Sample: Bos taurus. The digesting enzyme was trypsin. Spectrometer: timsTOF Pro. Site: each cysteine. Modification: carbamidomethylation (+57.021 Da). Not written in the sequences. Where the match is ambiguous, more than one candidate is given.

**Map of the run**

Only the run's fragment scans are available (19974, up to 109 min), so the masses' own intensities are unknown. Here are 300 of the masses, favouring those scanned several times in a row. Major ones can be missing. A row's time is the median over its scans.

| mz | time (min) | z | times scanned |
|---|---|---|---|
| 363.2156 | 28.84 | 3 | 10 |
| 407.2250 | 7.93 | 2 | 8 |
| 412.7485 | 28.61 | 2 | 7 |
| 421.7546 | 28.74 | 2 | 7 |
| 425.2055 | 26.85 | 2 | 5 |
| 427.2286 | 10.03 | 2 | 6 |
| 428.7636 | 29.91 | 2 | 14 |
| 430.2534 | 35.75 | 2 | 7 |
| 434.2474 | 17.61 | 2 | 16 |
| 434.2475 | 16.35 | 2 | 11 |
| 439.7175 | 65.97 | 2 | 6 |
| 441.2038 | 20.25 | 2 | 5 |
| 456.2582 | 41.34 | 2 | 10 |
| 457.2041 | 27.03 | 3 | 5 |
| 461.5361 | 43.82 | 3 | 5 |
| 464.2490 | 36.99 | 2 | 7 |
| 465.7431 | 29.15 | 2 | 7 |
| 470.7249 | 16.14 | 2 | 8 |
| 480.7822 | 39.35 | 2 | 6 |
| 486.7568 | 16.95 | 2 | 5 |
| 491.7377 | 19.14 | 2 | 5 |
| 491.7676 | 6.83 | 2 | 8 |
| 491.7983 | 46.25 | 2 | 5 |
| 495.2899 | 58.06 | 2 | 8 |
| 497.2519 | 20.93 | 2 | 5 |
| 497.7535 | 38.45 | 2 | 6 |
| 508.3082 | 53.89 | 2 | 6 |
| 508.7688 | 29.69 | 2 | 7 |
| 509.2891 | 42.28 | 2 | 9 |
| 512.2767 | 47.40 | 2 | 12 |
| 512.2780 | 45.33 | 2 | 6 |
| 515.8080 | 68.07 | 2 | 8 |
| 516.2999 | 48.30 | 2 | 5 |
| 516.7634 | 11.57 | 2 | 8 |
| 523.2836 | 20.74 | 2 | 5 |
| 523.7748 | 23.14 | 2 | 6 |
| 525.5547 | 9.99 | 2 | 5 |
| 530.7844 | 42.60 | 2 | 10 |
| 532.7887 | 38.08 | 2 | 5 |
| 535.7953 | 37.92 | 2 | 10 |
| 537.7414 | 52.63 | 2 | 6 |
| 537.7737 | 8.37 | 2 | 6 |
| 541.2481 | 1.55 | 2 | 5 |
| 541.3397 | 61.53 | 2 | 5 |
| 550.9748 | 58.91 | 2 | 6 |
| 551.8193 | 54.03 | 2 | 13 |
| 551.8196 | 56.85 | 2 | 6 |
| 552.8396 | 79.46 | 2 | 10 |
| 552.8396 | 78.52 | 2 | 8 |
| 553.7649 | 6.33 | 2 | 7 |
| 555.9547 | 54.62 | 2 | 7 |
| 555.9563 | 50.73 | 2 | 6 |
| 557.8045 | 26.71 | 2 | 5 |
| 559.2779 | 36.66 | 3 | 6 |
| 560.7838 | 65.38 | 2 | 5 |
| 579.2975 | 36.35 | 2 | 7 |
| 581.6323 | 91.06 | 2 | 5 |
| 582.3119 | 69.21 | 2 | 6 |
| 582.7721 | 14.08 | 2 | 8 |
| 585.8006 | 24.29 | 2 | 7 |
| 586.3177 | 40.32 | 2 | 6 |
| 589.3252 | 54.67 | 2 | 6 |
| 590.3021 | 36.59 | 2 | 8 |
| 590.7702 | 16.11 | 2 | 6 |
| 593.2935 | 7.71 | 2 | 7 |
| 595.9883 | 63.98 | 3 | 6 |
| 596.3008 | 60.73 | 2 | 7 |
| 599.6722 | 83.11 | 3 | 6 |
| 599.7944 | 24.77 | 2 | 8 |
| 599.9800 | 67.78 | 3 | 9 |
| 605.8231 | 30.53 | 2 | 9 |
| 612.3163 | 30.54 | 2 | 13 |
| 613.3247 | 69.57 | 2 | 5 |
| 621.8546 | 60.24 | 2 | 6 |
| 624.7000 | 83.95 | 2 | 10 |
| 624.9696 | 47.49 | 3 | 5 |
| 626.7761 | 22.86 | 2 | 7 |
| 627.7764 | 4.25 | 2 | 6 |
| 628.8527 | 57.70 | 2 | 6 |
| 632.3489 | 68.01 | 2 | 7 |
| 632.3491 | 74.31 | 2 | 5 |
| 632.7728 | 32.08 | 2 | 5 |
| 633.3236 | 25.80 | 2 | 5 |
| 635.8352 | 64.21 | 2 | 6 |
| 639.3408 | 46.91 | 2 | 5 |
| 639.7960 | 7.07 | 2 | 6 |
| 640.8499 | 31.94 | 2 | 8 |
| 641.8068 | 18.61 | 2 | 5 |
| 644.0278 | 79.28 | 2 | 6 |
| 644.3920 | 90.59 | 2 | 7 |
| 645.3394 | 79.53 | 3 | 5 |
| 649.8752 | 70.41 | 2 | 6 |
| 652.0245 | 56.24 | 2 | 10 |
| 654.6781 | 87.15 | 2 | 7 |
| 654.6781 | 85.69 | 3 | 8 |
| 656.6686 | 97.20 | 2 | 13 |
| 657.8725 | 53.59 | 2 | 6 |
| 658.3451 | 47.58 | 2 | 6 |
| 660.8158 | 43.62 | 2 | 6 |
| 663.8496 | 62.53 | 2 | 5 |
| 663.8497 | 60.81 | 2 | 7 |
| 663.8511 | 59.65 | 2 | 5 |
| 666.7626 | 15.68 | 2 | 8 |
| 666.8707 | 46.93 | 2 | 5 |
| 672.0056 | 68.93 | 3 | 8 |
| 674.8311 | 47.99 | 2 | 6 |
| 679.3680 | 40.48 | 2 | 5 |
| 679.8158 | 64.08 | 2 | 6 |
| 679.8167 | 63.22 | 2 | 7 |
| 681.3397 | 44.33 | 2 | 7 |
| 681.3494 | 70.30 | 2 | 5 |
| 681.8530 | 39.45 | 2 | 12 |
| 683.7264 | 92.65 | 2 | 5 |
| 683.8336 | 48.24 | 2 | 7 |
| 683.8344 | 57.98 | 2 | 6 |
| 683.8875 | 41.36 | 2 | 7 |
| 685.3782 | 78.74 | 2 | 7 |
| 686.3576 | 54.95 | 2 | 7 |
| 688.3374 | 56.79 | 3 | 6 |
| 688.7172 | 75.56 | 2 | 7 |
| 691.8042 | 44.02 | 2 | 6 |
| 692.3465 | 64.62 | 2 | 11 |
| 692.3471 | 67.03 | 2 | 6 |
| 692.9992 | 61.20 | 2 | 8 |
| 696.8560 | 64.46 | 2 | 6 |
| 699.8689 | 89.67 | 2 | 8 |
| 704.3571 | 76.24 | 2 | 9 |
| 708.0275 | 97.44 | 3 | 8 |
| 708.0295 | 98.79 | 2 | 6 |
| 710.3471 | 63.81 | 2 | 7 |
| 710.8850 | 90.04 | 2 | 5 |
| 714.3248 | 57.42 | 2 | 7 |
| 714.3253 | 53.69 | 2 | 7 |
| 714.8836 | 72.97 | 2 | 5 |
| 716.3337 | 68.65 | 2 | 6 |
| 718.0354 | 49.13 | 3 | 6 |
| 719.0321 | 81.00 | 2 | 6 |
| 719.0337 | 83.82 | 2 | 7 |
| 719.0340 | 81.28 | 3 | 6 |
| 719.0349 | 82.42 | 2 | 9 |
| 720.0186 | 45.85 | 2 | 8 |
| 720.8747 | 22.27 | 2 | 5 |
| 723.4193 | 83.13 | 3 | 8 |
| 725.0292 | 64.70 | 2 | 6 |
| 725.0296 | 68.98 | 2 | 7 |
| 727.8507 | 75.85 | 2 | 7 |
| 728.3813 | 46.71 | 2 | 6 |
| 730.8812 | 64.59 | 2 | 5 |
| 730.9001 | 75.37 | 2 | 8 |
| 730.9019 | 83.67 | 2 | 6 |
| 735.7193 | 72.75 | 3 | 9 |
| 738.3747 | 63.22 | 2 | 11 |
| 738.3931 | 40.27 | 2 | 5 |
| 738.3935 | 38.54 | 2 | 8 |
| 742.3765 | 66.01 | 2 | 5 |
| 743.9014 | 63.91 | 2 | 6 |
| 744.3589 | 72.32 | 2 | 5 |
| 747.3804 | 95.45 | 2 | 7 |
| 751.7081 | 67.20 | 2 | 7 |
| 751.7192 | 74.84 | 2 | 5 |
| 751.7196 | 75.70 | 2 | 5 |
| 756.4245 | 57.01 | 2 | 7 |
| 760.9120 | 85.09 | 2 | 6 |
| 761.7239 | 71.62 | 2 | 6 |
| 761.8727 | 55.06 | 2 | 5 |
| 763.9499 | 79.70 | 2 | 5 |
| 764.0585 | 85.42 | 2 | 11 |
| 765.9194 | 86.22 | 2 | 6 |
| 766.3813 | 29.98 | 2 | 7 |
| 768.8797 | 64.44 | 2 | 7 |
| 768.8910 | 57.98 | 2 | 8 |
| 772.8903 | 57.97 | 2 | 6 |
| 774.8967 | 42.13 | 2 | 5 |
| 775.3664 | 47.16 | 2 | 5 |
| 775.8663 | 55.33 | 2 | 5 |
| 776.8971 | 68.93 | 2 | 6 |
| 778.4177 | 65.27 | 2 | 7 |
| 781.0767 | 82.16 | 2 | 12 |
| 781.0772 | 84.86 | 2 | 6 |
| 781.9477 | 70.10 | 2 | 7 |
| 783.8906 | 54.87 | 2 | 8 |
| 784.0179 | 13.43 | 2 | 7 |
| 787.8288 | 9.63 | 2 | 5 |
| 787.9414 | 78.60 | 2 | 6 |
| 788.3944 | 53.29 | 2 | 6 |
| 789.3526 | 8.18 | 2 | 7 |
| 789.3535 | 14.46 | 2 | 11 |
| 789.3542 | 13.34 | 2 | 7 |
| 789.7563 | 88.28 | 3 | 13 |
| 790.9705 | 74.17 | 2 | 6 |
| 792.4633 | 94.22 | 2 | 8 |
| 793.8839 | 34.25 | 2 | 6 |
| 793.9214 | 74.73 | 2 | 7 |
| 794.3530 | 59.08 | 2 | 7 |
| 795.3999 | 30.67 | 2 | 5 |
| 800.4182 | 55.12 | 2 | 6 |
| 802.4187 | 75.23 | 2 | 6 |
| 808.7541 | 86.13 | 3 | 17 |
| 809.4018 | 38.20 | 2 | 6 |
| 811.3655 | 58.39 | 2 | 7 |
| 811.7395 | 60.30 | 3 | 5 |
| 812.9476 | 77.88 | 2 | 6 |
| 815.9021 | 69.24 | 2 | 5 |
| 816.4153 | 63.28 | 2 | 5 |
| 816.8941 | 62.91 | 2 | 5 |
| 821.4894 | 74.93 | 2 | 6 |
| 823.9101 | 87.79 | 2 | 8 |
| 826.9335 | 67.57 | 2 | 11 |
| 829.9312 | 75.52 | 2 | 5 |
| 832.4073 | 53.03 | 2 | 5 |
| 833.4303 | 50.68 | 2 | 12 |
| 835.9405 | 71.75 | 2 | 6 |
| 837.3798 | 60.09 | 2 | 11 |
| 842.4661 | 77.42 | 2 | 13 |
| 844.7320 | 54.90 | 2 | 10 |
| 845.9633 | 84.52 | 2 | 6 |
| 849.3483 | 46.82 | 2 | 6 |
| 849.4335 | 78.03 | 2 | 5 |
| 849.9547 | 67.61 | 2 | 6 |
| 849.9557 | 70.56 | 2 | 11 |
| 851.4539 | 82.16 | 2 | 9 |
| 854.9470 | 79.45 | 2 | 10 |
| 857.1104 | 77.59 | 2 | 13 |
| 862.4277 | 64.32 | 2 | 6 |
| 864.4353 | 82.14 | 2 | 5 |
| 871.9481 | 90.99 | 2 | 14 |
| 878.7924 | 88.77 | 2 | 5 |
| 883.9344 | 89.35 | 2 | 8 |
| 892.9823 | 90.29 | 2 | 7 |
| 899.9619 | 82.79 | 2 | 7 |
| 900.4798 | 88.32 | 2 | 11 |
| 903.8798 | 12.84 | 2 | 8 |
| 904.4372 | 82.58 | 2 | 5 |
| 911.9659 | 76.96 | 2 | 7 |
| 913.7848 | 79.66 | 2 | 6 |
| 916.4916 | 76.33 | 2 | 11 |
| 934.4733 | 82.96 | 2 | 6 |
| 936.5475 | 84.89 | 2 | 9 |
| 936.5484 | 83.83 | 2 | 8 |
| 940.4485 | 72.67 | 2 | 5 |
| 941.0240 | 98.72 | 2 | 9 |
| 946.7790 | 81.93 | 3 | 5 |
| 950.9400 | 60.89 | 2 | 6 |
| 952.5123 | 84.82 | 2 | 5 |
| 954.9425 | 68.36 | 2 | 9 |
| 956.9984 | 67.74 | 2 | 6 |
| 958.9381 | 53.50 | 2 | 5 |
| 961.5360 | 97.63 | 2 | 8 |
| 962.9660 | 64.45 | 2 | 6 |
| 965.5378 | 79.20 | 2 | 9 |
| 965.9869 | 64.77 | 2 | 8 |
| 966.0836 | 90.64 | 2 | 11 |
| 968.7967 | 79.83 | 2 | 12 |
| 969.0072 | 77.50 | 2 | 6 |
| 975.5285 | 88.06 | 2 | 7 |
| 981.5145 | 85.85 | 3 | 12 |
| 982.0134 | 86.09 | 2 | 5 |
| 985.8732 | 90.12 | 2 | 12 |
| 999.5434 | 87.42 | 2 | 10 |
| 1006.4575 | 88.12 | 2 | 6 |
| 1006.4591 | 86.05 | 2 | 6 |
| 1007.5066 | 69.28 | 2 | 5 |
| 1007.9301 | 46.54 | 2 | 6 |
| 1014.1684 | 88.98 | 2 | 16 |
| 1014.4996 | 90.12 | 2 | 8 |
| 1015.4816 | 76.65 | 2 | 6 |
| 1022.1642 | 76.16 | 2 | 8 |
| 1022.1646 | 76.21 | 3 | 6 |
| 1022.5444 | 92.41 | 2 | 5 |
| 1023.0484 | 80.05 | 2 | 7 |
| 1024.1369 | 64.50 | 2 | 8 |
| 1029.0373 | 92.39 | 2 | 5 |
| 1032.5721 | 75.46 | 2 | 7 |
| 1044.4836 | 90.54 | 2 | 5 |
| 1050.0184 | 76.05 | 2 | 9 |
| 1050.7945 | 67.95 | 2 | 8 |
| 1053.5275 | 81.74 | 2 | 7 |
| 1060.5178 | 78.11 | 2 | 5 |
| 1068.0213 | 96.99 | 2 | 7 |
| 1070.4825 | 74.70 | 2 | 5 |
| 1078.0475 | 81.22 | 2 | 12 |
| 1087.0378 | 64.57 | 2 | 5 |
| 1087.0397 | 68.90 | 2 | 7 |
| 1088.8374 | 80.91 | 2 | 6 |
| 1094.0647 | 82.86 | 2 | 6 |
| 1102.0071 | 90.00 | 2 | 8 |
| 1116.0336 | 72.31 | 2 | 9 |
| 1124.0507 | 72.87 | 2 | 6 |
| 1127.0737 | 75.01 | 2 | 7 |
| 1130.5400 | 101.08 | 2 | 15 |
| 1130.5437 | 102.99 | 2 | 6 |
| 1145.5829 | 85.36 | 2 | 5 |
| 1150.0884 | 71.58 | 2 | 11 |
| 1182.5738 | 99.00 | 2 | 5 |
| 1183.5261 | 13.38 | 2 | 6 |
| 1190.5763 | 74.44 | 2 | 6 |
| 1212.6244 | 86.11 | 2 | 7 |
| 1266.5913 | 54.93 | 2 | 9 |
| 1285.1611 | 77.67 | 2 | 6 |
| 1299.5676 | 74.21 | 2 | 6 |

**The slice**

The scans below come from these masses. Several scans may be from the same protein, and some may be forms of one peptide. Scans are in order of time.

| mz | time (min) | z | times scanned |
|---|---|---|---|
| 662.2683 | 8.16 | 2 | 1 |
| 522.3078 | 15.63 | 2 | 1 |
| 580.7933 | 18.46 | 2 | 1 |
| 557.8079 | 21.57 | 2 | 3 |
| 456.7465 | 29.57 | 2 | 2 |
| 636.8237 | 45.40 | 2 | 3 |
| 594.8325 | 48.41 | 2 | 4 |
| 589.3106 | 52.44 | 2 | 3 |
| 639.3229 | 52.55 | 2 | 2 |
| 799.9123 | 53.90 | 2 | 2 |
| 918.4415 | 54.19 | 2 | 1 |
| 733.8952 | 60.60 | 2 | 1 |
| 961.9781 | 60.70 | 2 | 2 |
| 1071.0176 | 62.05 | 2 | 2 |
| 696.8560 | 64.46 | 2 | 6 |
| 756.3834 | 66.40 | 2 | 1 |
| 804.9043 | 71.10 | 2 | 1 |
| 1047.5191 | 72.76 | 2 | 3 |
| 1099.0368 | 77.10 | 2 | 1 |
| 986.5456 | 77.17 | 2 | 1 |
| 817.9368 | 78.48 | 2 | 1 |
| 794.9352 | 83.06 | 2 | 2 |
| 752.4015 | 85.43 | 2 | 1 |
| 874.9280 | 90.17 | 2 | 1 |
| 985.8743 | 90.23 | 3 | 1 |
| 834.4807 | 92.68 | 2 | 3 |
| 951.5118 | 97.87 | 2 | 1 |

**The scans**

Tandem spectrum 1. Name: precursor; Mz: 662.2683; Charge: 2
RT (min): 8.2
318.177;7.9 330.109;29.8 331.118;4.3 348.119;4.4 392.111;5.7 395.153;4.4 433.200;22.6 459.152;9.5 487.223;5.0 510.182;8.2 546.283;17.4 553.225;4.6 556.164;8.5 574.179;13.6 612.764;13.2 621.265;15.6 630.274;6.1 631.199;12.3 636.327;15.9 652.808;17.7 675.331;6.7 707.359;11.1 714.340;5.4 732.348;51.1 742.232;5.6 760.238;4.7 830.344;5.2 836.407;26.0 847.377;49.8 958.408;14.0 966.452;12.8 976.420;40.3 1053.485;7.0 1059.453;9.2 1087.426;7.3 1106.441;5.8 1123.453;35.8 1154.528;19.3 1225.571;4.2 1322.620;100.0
Annotation: 318.18 y3, 330.11 b3-H2O, 348.12 b3, 392.11 int(M(ox)ED), 433.20 y4, 459.15 b4-H2O, 546.28 y5, 553.23 y10-H2O^2, 574.18 b5-H2O, 630.27 p-CH4SO^2, 631.20 b6-H2O, 675.33 y6, 714.34 y7-H2O, 732.35 y7, 760.24 b7-H2O, 830.34 y8-NH3, 847.38 y8, 958.41 y9-H2O, 976.42 y9, 1059.45 y10-CH4SO, 1106.44 y10-NH3, 1123.45 y10
Rank 1: EAM(ox)EDGEIDGNK [99%]

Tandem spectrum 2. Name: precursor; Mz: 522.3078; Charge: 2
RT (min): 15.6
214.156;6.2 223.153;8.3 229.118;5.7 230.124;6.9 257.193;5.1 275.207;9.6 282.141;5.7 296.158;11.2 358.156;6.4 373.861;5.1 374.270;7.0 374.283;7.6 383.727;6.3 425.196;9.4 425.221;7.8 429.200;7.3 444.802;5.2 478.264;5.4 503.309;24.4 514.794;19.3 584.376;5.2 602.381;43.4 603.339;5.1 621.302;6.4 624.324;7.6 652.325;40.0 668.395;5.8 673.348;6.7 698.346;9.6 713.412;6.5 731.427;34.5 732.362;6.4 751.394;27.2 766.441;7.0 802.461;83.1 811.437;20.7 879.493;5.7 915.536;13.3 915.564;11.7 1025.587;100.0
Annotation: 214.16 a2, 229.12 int(EV), 257.19 y2-H2O, 275.21 y2, 296.16 b3-NH3, 358.16 int(EVE), 374.27 y3, 425.20 b4-NH3, 503.31 y4, 584.38 y5-H2O, 602.38 y5, 652.33 b6-H2O, 713.41 y6-H2O, 731.43 y6, 751.39 b7-H2O, 802.46 y7, 879.49 b8-H2O, 915.56 y8
Rank 1: QLAEVEVKK [99%]

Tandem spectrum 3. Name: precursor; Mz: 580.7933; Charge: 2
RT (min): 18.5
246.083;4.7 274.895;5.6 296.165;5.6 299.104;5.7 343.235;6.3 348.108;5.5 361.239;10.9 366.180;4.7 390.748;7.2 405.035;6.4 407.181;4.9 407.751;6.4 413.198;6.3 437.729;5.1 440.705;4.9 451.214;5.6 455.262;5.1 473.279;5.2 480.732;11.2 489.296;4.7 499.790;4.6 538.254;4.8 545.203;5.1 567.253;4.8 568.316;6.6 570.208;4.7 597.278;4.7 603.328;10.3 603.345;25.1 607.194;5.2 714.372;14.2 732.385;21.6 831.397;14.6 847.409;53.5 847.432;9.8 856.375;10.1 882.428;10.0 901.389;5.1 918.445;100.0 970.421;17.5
Annotation: 296.17 b3-H2O, 343.24 y3-H2O, 361.24 y3, 451.21 y8-NH3^2, 489.30 y4, 603.35 y5, 714.37 y6-H2O, 732.39 y6, 847.41 y7, 901.39 b8, 918.45 y8
Rank 1: ELADENQTLK [99%]

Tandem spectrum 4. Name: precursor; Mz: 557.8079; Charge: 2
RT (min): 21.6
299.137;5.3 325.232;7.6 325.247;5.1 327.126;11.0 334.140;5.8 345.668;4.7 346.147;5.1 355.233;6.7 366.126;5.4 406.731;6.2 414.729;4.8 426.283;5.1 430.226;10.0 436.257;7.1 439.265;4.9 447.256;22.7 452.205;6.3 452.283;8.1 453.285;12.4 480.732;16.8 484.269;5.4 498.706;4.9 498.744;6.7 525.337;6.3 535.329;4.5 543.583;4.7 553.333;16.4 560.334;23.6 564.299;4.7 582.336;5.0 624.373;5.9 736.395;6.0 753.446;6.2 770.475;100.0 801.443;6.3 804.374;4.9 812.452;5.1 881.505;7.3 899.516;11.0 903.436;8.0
Annotation: 327.13 b3-H2O, 355.23 int(LIQ), 430.23 y4-NH3, 447.26 y4, 553.33 int(PLIQT), 560.33 y5, 624.37 int(PLIQTA), 753.45 y7-NH3, 770.48 y7, 881.51 y8-H2O, 899.52 y8
Rank 1: NTEPLIQTAK [90%]

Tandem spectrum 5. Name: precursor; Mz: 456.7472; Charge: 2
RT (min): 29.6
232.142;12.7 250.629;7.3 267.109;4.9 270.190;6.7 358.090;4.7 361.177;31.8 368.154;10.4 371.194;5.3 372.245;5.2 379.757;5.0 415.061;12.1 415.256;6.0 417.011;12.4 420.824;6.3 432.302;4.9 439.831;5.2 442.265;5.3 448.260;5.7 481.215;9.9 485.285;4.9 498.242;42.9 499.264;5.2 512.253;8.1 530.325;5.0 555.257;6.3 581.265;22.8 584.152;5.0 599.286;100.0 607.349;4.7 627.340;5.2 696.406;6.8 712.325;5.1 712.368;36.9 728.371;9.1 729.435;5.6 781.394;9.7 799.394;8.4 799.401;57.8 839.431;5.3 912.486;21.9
Annotation: 232.14 y2, 267.11 int(HE), 361.18 y3, 368.15 int(THE), 415.26 b4, 481.22 y4-NH3, 498.24 y4, 581.27 y5-H2O, 599.29 y5, 712.37 y6, 781.39 y7-H2O, 799.40 y7, 912.49 p
Rank 1: LSLTHEGR [99%]

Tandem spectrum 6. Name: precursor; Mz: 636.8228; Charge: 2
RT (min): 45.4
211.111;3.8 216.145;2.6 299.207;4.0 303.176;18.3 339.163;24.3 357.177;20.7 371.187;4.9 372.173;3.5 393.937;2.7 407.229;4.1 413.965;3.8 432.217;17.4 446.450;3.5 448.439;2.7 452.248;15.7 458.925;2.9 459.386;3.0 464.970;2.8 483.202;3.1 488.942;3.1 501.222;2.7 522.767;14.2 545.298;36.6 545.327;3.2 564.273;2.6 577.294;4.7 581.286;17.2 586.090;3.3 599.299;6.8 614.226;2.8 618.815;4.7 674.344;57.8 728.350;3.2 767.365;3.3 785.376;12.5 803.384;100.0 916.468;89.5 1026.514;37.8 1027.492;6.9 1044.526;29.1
Annotation: 303.18 y3, 339.16 b3-H2O, 357.18 b3, 372.17 int(LEE), 432.22 y4, 452.25 b4-H2O, 522.77 y9^2, 545.30 y5, 581.29 b5-H2O, 599.30 b5, 674.34 y6, 785.38 y7-H2O, 803.38 y7, 916.47 y8, 1026.51 y9-H2O, 1027.49 y9-NH3, 1044.53 y9
Rank 1: EVQLEELEAGR [99%]

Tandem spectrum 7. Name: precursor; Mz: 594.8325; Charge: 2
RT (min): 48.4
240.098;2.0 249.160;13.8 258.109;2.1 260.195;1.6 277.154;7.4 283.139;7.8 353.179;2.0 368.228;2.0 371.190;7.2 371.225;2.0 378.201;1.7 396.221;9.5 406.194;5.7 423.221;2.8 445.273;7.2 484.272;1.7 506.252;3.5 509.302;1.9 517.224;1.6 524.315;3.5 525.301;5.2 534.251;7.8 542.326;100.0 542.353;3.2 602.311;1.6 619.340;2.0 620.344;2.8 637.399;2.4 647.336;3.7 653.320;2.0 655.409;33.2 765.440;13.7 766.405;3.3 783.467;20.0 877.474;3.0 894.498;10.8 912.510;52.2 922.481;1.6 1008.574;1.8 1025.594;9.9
Annotation: 240.10 int(EQ-H2O), 249.16 a2, 258.11 int(EQ), 260.20 y2, 277.15 b2, 283.14 int(PGQ), 353.18 int(LEQ-H2O), 371.19 int(LEQ), 371.23 y3-NH3, 378.20 a3, 396.22 int(QLPG), 406.19 b3, 445.27 y4, 484.27 int(LEQL), 517.22 b4-NH3, 525.30 y5-NH3, 534.25 b4, 542.33 y5, 619.34 a5, 647.34 b5, 655.41 y6, 783.47 y7, 894.50 y8-H2O, 912.51 y8, 1008.57 y9-NH3, 1025.59 y9
Rank 1: YLEQLPGQLK [99%]

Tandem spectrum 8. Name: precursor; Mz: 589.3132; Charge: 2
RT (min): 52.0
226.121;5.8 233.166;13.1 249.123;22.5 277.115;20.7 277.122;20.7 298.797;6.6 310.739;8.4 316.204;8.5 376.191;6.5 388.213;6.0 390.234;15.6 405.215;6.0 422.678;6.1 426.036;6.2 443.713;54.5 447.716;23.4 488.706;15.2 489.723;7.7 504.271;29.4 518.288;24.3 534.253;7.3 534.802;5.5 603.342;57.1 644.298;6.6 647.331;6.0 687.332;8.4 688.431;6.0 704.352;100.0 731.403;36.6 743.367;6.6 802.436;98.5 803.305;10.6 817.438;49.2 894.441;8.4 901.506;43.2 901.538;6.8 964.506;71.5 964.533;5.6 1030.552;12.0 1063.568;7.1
Annotation: 249.12 a2, 277.12 b2, 376.19 b3, 504.27 y4, 603.34 y5, 731.40 y6, 802.44 y7, 901.51 y8, 1030.55 y9
Rank 1: FEVAQVESLR [99%]
Likely also present: LVFLGEQSVGK/2 at m/z 588.83, with 390.23 y4, 518.29 y5, 647.33 y6, 704.35 y7, 817.44 y8, 964.51 y9, 1063.57 y10

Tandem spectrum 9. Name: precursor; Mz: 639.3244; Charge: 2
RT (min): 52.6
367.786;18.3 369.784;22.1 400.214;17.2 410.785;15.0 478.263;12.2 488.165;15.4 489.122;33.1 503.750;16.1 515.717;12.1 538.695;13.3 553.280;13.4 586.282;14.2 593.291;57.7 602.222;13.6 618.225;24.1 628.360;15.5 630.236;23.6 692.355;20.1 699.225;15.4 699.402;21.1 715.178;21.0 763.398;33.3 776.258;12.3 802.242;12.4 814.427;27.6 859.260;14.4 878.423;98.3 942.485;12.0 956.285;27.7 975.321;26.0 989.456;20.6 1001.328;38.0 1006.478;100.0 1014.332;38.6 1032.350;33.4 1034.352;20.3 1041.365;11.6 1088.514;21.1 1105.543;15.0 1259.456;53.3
Annotation: 400.21 b4, 478.26 y4, 503.75 y9^2, 553.28 y10^2, 586.28 b6, 593.29 y5, 628.36 y6-CH4SO, 692.36 y6, 763.40 y7, 814.43 y8-CH4SO, 878.42 y8, 942.49 y9-CH4SO, 989.46 y9-NH3, 1006.48 y9, 1088.51 y10-NH3, 1105.54 y10
Rank 1: TAVQDAVDALM(ox)K [99%]

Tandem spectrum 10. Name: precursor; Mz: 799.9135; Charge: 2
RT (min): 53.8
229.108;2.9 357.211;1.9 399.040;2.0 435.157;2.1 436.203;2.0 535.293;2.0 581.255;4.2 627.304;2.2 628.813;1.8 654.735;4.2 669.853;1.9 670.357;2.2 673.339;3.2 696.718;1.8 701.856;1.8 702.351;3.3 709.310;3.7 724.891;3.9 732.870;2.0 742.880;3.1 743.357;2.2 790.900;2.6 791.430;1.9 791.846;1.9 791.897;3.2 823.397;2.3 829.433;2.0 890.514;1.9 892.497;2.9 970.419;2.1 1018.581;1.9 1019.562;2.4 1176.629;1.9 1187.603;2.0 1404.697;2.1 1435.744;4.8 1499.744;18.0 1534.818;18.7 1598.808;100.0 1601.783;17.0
Annotation: 581.26 y5, 669.85 y13-CH4SO^2, 670.36 y13-CH4SO^2 iso1, 673.34 y12^2, 701.86 y13^2, 709.31 y6, 790.90 p-H2O^2, 829.43 y8-CH4SO, 890.51 b9, 1018.58 b10, 1176.63 b12, 1435.74 y14-CH4SO, 1499.74 y14, 1598.81 p
Rank 1: VPGPVQQALQSAEM(ox)K [90%]

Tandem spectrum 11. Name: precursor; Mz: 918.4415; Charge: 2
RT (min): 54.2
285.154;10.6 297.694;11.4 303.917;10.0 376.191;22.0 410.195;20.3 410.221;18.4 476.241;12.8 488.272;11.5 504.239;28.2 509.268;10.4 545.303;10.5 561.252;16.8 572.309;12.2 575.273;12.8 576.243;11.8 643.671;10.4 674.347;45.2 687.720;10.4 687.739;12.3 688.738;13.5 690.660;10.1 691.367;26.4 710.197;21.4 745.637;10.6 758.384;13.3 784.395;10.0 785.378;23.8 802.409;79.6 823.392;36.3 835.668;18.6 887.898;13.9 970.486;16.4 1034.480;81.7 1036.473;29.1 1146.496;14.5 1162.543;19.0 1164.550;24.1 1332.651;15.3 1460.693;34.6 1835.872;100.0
Annotation: 285.15 int(VQG), 376.19 b3, 504.24 b4, 674.35 b6, 784.40 b7-H2O, 785.38 b7-NH3, 802.41 b7, 823.39 y7, 970.49 y9-CH4SO, 1034.48 y9, 1162.54 y10, 1332.65 y12, 1460.69 y13, 1835.87 p
Rank 1: FEVQGLQPNGEEM(ox)TLK [90%]

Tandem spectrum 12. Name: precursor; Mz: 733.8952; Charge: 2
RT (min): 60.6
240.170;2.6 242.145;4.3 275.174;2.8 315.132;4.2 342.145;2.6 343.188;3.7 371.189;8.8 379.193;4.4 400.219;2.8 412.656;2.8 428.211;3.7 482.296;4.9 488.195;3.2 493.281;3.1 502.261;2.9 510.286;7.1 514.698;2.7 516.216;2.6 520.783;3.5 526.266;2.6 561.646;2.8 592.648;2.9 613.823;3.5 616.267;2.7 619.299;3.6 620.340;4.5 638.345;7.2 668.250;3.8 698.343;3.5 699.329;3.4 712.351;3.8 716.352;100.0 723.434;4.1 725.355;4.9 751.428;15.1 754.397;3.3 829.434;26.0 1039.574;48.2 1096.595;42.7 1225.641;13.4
Annotation: 242.15 b3, 371.19 b4, 428.21 b5, 619.30 y5, 620.34 b7-H2O, 638.35 b7, 698.34 y6-H2O, 699.33 y6-NH3, 716.35 y6, 723.43 a8, 751.43 b8, 829.43 y7, 1039.57 y9, 1096.60 y10, 1225.64 y11
Rank 1: AGIEGPLLPSEVER [90%]

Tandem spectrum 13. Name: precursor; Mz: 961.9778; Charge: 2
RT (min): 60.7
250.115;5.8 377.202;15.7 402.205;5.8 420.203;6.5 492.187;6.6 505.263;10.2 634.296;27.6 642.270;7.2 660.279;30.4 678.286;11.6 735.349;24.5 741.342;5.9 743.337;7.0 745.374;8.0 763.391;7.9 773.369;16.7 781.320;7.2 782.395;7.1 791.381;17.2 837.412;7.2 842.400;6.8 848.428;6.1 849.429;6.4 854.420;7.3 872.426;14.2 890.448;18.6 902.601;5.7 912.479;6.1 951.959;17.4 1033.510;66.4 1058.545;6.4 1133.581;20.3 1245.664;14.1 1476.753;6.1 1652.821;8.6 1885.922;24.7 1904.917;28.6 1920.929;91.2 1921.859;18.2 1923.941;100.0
Annotation: 377.20 y3, 505.26 y4, 634.30 y5, 660.28 b7-H2O, 678.29 b7, 735.35 y6, 773.37 b8-H2O, 791.38 b8, 848.43 y7, 849.43 y7 iso1, 872.43 b9-H2O, 890.45 b9, 1033.51 y9, 1245.66 y11
Rank 1: SVSSSTELVANLTEQTEK [90%]

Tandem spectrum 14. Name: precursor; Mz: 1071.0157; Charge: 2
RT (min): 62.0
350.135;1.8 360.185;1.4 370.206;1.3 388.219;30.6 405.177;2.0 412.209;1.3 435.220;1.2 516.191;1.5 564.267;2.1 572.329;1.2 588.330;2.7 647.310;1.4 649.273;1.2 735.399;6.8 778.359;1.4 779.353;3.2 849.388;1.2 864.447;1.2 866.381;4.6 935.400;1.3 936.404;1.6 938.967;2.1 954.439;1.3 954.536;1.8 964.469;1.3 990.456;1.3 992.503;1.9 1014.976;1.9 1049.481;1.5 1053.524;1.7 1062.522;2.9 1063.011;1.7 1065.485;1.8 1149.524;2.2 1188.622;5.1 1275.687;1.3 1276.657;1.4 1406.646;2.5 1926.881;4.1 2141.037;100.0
Annotation: 350.14 int(YGE), 360.19 b3-H2O, 370.21 y4-H2O, 388.22 y4, 405.18 int(QEF), 435.22 b4, 564.27 b5, 588.33 y6, 647.31 b6-H2O, 735.40 y7, 779.35 b8, 864.45 y8, 866.38 b9, 935.40 b10-H2O, 992.50 y9, 1062.52 p-NH3^2, 1149.52 b12, 1188.62 y11, 1406.65 b14, 1926.88 y19, 2141.04 p
Rank 1: ITYGETGGSSPVQEFTVPGSK [99%]

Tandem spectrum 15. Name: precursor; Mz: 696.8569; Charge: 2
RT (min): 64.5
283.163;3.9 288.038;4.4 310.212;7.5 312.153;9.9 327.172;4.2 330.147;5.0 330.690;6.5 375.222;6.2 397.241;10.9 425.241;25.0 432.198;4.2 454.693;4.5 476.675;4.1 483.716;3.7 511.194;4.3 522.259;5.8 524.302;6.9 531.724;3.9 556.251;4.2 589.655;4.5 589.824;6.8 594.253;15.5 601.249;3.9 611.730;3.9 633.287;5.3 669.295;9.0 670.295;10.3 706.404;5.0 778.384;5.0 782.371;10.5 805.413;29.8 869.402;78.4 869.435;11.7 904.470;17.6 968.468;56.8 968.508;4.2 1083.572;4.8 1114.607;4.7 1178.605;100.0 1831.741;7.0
Annotation: 310.21 int(PLV), 312.15 b3, 375.22 y3, 397.24 a4, 425.24 b4, 522.26 y4, 524.30 b5, 669.30 y5, 706.40 b7-H2O, 782.37 y6, 869.40 y7, 904.47 y8-CH4SO, 968.47 y8, 1114.61 y10-CH4SO, 1178.61 y10
Rank 1: VDPLVSLM(ox)M(ox)VEK [99%]

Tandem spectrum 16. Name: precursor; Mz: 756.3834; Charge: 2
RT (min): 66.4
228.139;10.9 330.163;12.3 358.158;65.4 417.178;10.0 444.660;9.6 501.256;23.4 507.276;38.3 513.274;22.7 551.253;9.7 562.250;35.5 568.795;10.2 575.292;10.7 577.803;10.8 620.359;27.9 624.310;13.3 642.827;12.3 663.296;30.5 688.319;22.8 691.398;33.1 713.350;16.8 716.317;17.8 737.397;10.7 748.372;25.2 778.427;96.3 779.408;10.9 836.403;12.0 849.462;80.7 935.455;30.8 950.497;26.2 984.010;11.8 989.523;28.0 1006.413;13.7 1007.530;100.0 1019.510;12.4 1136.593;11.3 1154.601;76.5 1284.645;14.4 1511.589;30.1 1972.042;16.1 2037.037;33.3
Annotation: 330.16 a3, 358.16 b3, 507.28 y5, 562.25 b5, 568.80 y12-H2O^2, 577.80 y12^2, 620.36 y6, 663.30 b6, 691.40 y7, 716.32 b7-H2O, 778.43 y8, 849.46 y9, 989.52 y11-H2O, 1007.53 y11, 1136.59 y12-H2O, 1154.60 y12
Rank 1: DLEFGTASALSSVSK [99%]

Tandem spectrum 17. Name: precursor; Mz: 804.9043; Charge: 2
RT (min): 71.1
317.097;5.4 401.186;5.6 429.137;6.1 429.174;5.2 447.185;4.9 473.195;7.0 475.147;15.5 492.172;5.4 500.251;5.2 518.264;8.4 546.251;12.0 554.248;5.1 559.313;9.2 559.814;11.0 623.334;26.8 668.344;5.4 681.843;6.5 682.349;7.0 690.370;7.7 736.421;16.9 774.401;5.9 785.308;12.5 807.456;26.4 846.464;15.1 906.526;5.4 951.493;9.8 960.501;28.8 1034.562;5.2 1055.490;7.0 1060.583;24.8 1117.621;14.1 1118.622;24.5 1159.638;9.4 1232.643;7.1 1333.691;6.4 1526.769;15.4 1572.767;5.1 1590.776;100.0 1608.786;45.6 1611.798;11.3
Annotation: 475.15 b4-NH3, 492.17 b4, 559.31 y10^2, 559.81 y10^2 iso1, 623.33 y5, 736.42 y6, 785.31 b7-NH3, 807.46 y7, 906.53 y8, 1117.62 y10, 1232.64 y11, 1333.69 y12, 1608.79 p
Rank 1: QM(ox)TDPNVALSFLEK [90%]

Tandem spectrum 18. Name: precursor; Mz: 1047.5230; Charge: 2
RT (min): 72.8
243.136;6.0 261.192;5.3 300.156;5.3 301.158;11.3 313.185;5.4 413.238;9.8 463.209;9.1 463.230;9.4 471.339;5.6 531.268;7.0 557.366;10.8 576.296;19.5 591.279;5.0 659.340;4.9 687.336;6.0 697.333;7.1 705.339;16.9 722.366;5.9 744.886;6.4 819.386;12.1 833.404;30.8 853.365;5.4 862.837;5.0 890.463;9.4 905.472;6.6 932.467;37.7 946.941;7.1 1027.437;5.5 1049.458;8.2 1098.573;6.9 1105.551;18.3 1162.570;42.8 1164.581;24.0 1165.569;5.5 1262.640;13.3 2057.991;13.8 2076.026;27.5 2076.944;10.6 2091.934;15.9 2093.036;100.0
Annotation: 300.16 b3, 413.24 b4, 557.37 y5, 576.30 b5, 687.34 b6-H2O, 705.34 b6, 833.40 b7, 890.46 y8, 932.47 b8, 946.94 y17-NH3^2, 1098.57 y11-CH4SO, 1105.55 y10, 1162.57 y11
Rank 1: AIDIYEQVGTNAM(ox)DSPLLK [99%]

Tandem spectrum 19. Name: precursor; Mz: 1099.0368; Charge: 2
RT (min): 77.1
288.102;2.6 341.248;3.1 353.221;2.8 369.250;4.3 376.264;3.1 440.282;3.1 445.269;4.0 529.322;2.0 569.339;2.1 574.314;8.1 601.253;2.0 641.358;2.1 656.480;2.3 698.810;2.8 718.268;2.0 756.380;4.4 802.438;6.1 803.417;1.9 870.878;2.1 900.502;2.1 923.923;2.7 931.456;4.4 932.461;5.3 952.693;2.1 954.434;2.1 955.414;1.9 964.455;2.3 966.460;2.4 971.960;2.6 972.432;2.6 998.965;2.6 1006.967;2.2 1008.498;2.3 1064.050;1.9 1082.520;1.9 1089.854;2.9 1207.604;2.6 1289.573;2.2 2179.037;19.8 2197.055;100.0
Annotation: 369.25 b4, 440.28 b5, 445.27 y4, 574.31 y5, 641.36 b7, 756.38 b8, 802.44 y7, 870.88 y15-NH3^2, 931.46 y8, 972.43 b10-H2O, 1006.97 y18^2, 1207.60 y10, 2197.06 p
Rank 1: ALALANSDSM(ox)YIEDLEAVQK [99%]

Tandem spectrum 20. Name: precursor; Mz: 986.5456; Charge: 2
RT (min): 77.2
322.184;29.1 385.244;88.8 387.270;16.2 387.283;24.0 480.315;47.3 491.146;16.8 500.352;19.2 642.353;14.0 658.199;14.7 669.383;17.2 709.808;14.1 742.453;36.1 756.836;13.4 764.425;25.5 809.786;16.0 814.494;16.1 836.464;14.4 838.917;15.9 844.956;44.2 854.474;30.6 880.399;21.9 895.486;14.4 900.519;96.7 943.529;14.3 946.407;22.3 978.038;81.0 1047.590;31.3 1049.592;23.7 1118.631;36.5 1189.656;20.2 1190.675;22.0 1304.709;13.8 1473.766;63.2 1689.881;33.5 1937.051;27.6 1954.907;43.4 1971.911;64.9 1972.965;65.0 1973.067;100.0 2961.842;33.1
Annotation: 385.24 b4, 387.27 y3, 480.32 b5-H2O, 500.35 y4, 669.38 b7, 742.45 y6, 836.46 b9-H2O, 844.96 y16^2, 854.47 b9, 900.52 y8, 978.04 p-NH3^2, 1047.59 y9, 1118.63 y10, 1189.66 y11
Rank 1: ALVTLGNNAAFSANQIVIR [99%]

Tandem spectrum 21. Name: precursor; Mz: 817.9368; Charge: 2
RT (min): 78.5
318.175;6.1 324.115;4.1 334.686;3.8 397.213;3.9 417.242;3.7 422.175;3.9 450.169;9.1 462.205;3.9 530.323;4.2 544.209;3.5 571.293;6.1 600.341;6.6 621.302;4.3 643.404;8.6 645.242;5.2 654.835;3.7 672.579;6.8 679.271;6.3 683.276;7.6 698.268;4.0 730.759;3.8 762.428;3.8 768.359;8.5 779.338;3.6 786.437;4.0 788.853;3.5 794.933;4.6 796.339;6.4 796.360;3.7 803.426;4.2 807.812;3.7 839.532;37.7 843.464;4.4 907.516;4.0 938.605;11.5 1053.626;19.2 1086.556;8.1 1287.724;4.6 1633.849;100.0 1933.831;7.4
Annotation: 318.18 y3, 417.24 y4, 530.32 y5, 643.40 y6, 679.27 b6-H2O, 768.36 a7, 796.36 b7, 839.53 y8, 938.61 y9, 1053.63 y10
Rank 1: SFISM(ox)DVPVLIVNGK [99%]

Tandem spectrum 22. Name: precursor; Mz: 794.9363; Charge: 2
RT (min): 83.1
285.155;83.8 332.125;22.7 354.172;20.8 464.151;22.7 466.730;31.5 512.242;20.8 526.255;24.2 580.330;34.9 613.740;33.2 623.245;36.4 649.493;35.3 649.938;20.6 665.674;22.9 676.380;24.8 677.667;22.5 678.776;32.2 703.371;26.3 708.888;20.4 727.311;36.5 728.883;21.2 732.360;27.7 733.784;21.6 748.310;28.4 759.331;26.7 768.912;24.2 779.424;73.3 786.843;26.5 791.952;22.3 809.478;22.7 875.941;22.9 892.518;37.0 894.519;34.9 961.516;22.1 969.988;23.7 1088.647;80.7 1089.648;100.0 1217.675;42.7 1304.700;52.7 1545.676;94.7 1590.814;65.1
Annotation: 285.16 b3, 354.17 b4-H2O, 779.42 y7, 892.52 y8, 1088.65 y10, 1089.65 y10 iso1, 1217.68 y11, 1304.70 y12
Rank 1: NGLSEPVLTVSLFGR [90%]

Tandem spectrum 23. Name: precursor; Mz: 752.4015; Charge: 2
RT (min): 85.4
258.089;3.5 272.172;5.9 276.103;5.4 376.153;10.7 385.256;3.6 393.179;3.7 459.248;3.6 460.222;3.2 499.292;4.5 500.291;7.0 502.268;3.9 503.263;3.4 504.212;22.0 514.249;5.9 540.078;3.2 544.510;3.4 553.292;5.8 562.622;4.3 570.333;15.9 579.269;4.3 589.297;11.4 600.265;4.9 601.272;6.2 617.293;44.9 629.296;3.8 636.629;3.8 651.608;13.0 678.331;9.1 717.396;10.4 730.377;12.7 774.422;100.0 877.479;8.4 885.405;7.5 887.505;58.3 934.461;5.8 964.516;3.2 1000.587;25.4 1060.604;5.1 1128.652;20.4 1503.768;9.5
Annotation: 272.17 y2, 376.15 b3, 385.26 y3, 499.29 y4, 502.27 int(IM(ox)QL), 504.21 b4, 553.29 b5-CH4SO, 570.33 y5, 589.30 a5, 600.27 b5-NH3, 617.29 b5, 717.40 y6, 730.38 b6, 774.42 y7, 887.51 y8, 934.46 b8, 1000.59 y9, 1128.65 y10
Rank 1: DIM(ox)QLIGFANLPR [99%]

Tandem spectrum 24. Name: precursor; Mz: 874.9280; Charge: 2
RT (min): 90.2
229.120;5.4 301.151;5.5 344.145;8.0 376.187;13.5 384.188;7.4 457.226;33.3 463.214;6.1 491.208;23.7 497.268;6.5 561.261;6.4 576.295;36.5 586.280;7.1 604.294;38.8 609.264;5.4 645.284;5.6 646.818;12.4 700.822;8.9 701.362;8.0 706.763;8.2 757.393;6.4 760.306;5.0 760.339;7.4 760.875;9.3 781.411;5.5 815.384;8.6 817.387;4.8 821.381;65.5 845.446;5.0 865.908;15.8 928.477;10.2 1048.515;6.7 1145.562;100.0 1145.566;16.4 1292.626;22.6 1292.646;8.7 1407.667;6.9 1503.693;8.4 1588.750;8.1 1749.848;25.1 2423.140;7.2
Annotation: 229.12 b2, 301.15 y3, 344.15 int(DLD), 376.19 int(LDF), 384.19 y4-CH4SO, 457.23 b4, 497.27 y5-CH4SO, 561.26 y5, 586.28 b5-H2O, 604.29 b5, 646.82 y11^2, 701.36 b6, 760.88 y13^2, 815.38 b7, 821.38 y7, 928.48 b8, 1048.52 y9, 1145.57 y10, 1292.63 y11, 1407.67 y12, 1503.69 y13-NH3
Rank 1: LDLDFPNLPYLM(ox)D(-h2o)GK [85%]

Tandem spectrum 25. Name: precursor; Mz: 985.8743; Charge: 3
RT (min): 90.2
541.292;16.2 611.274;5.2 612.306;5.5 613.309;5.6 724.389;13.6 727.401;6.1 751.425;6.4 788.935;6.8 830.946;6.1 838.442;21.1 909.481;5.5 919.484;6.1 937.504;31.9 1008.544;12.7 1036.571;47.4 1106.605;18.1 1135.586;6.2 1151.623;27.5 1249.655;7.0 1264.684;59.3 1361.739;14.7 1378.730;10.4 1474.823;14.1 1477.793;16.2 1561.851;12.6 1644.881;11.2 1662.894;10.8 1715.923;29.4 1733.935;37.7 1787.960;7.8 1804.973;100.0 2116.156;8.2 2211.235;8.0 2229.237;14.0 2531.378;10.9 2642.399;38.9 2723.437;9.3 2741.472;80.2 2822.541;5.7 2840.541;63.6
Annotation: 541.29 int(PISTAA), 724.39 b8, 1036.57 y10-H2O, 1106.61 b23-NH3^2, 1264.68 b13, 1361.74 b14, 1474.82 b15, 1561.85 b16, 1644.88 b17-H2O, 1662.89 b17, 1715.92 b18-H2O, 1733.94 b18, 1787.96 b19-NH3, 1804.97 b19, 2116.16 b22, 2211.24 b23-H2O, 2229.24 b23, 2642.40 b27, 2741.47 b28, 2822.54 b29-H2O, 2840.54 b29
Rank 1: KPTGGPSVQEGLLPISTAAPLTLGNNQVVP [90%]

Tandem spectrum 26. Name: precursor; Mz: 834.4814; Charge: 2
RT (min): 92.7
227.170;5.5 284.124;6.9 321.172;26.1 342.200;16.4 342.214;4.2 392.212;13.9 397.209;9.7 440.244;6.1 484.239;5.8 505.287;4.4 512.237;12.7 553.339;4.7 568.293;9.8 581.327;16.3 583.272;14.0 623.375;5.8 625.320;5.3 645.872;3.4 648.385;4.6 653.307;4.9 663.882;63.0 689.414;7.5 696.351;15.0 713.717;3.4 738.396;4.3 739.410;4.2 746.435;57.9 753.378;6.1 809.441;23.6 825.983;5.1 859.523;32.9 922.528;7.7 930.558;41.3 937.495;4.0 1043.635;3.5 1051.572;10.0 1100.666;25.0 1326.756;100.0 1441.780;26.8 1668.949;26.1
Annotation: 227.17 b2, 284.12 int(PEG), 321.17 y3, 342.20 b3, 392.21 y4, 397.21 int(PEGL), 505.29 y5, 568.29 b5, 581.33 int(PEGLAL), 625.32 b6, 663.88 y14^2, 689.41 y7, 738.40 b7, 746.44 y8, 809.44 b8, 859.52 y9, 922.53 b9, 930.56 y10, 1043.64 y11, 1100.67 y12, 1326.76 y14, 1441.78 y15
Rank 1: ILDPEGLALGALIASSK [99%]

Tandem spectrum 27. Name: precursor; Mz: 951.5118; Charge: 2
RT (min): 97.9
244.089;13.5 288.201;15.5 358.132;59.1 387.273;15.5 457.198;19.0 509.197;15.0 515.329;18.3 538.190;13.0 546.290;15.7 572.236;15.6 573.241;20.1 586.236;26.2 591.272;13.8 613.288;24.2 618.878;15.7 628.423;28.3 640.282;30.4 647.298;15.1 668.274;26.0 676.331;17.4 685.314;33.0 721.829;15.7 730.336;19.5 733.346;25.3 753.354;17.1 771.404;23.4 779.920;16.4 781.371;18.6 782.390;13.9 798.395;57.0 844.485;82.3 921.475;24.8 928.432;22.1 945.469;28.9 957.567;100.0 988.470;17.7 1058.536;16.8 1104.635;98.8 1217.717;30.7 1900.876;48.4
Annotation: 244.09 int(NE), 288.20 y2, 358.13 b3, 387.27 y3, 457.20 b4, 515.33 y4, 572.24 b5, 628.42 y5, 668.27 b6-NH3, 685.31 b6, 781.37 b7-NH3, 798.40 b7, 844.49 y7, 928.43 b8-NH3, 945.47 b8, 957.57 y8, 1058.54 b9, 1104.64 y9, 1217.72 y10
Rank 1: NNEVDLLFLSELQVLR [98%]

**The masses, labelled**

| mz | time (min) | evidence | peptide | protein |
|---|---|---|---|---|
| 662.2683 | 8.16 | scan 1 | EAM(ox)EDGEIDGNK | NCL |
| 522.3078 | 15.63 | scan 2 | QLAEVEVKK | MVP |
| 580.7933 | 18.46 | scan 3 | ELADENQTLK | NSFL1C |
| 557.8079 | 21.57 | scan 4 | NTEPLIQTAK | CCT5 |
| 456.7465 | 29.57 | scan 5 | LSLTHEGR | PTGFRN |
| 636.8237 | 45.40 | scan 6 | EVQLEELEAGR | GALK1 |
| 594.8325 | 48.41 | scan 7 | YLEQLPGQLK | GSTM3 |
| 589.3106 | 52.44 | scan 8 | FEVAQVESLR | TPR |
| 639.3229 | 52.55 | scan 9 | TAVQDAVDALM(ox)K | RANGAP1 |
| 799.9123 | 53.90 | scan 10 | VPGPVQQALQSAEM(ox)K | HYOU1 |
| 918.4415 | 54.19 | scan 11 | FEVQGLQPNGEEM(ox)TLK | UBA1 |
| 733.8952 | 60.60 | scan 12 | AGIEGPLLPSEVER | SON |
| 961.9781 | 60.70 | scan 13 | SVSSSTELVANLTEQTEK | AHCTF1 |
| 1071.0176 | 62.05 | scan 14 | ITYGETGGSSPVQEFTVPGSK | FN1 |
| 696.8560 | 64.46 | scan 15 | VDPLVSLM(ox)M(ox)VEK | PSMC5 |
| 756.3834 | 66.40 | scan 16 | DLEFGTASALSSVSK | SON |
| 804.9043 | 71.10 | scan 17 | QM(ox)TDPNVALSFLEK | PSMD13 |
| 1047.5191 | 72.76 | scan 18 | AIDIYEQVGTNAM(ox)DSPLLK | NAPA |
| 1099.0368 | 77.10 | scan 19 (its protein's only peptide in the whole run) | ALALANSDSM(ox)YIEDLEAVQK | ESRRB (rests on one peptide) |
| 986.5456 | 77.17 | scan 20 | ALVTLGNNAAFSANQIVIR | ARMC10 |
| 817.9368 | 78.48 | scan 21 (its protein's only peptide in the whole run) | SFISM(ox)DVPVLIVNGK | ADD3 (rests on one peptide) |
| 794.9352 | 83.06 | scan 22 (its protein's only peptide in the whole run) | NGLSEPVLTVSLFGR | VNN2 (rests on one peptide) |
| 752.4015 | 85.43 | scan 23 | DIM(ox)QLIGFANLPR | SEMA3G |
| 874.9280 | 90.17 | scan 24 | LDLDFPNLPYLM(ox)D(-h2o)GK | GSTM3 |
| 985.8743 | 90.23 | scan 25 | KPTGGPSVQEGLLPISTAAPLTLGNNQVVP | MVP |
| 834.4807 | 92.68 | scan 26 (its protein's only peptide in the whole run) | ILDPEGLALGALIASSK | FTSJ3 (rests on one peptide) |
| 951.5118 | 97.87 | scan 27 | NNEVDLLFLSELQVLR | ATP6AP2 |

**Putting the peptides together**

- Scans 2 and 25: 2 peptides of Major vault protein (MVP, Q3SYU9). These scans cover residues 786-794 and 861-890 of its 890 residues.
- Scans 7 and 24: 2 peptides of Glutathione S-transferase (GSTM3, Q2KIV8). These scans cover residues 57-71 and 131-140 of its 225 residues.
- Scans 12 and 16: 2 peptides of Protein SON (SON, F1MYN8). These scans cover residues 1610-1624 and 1747-1760 of its 2422 residues.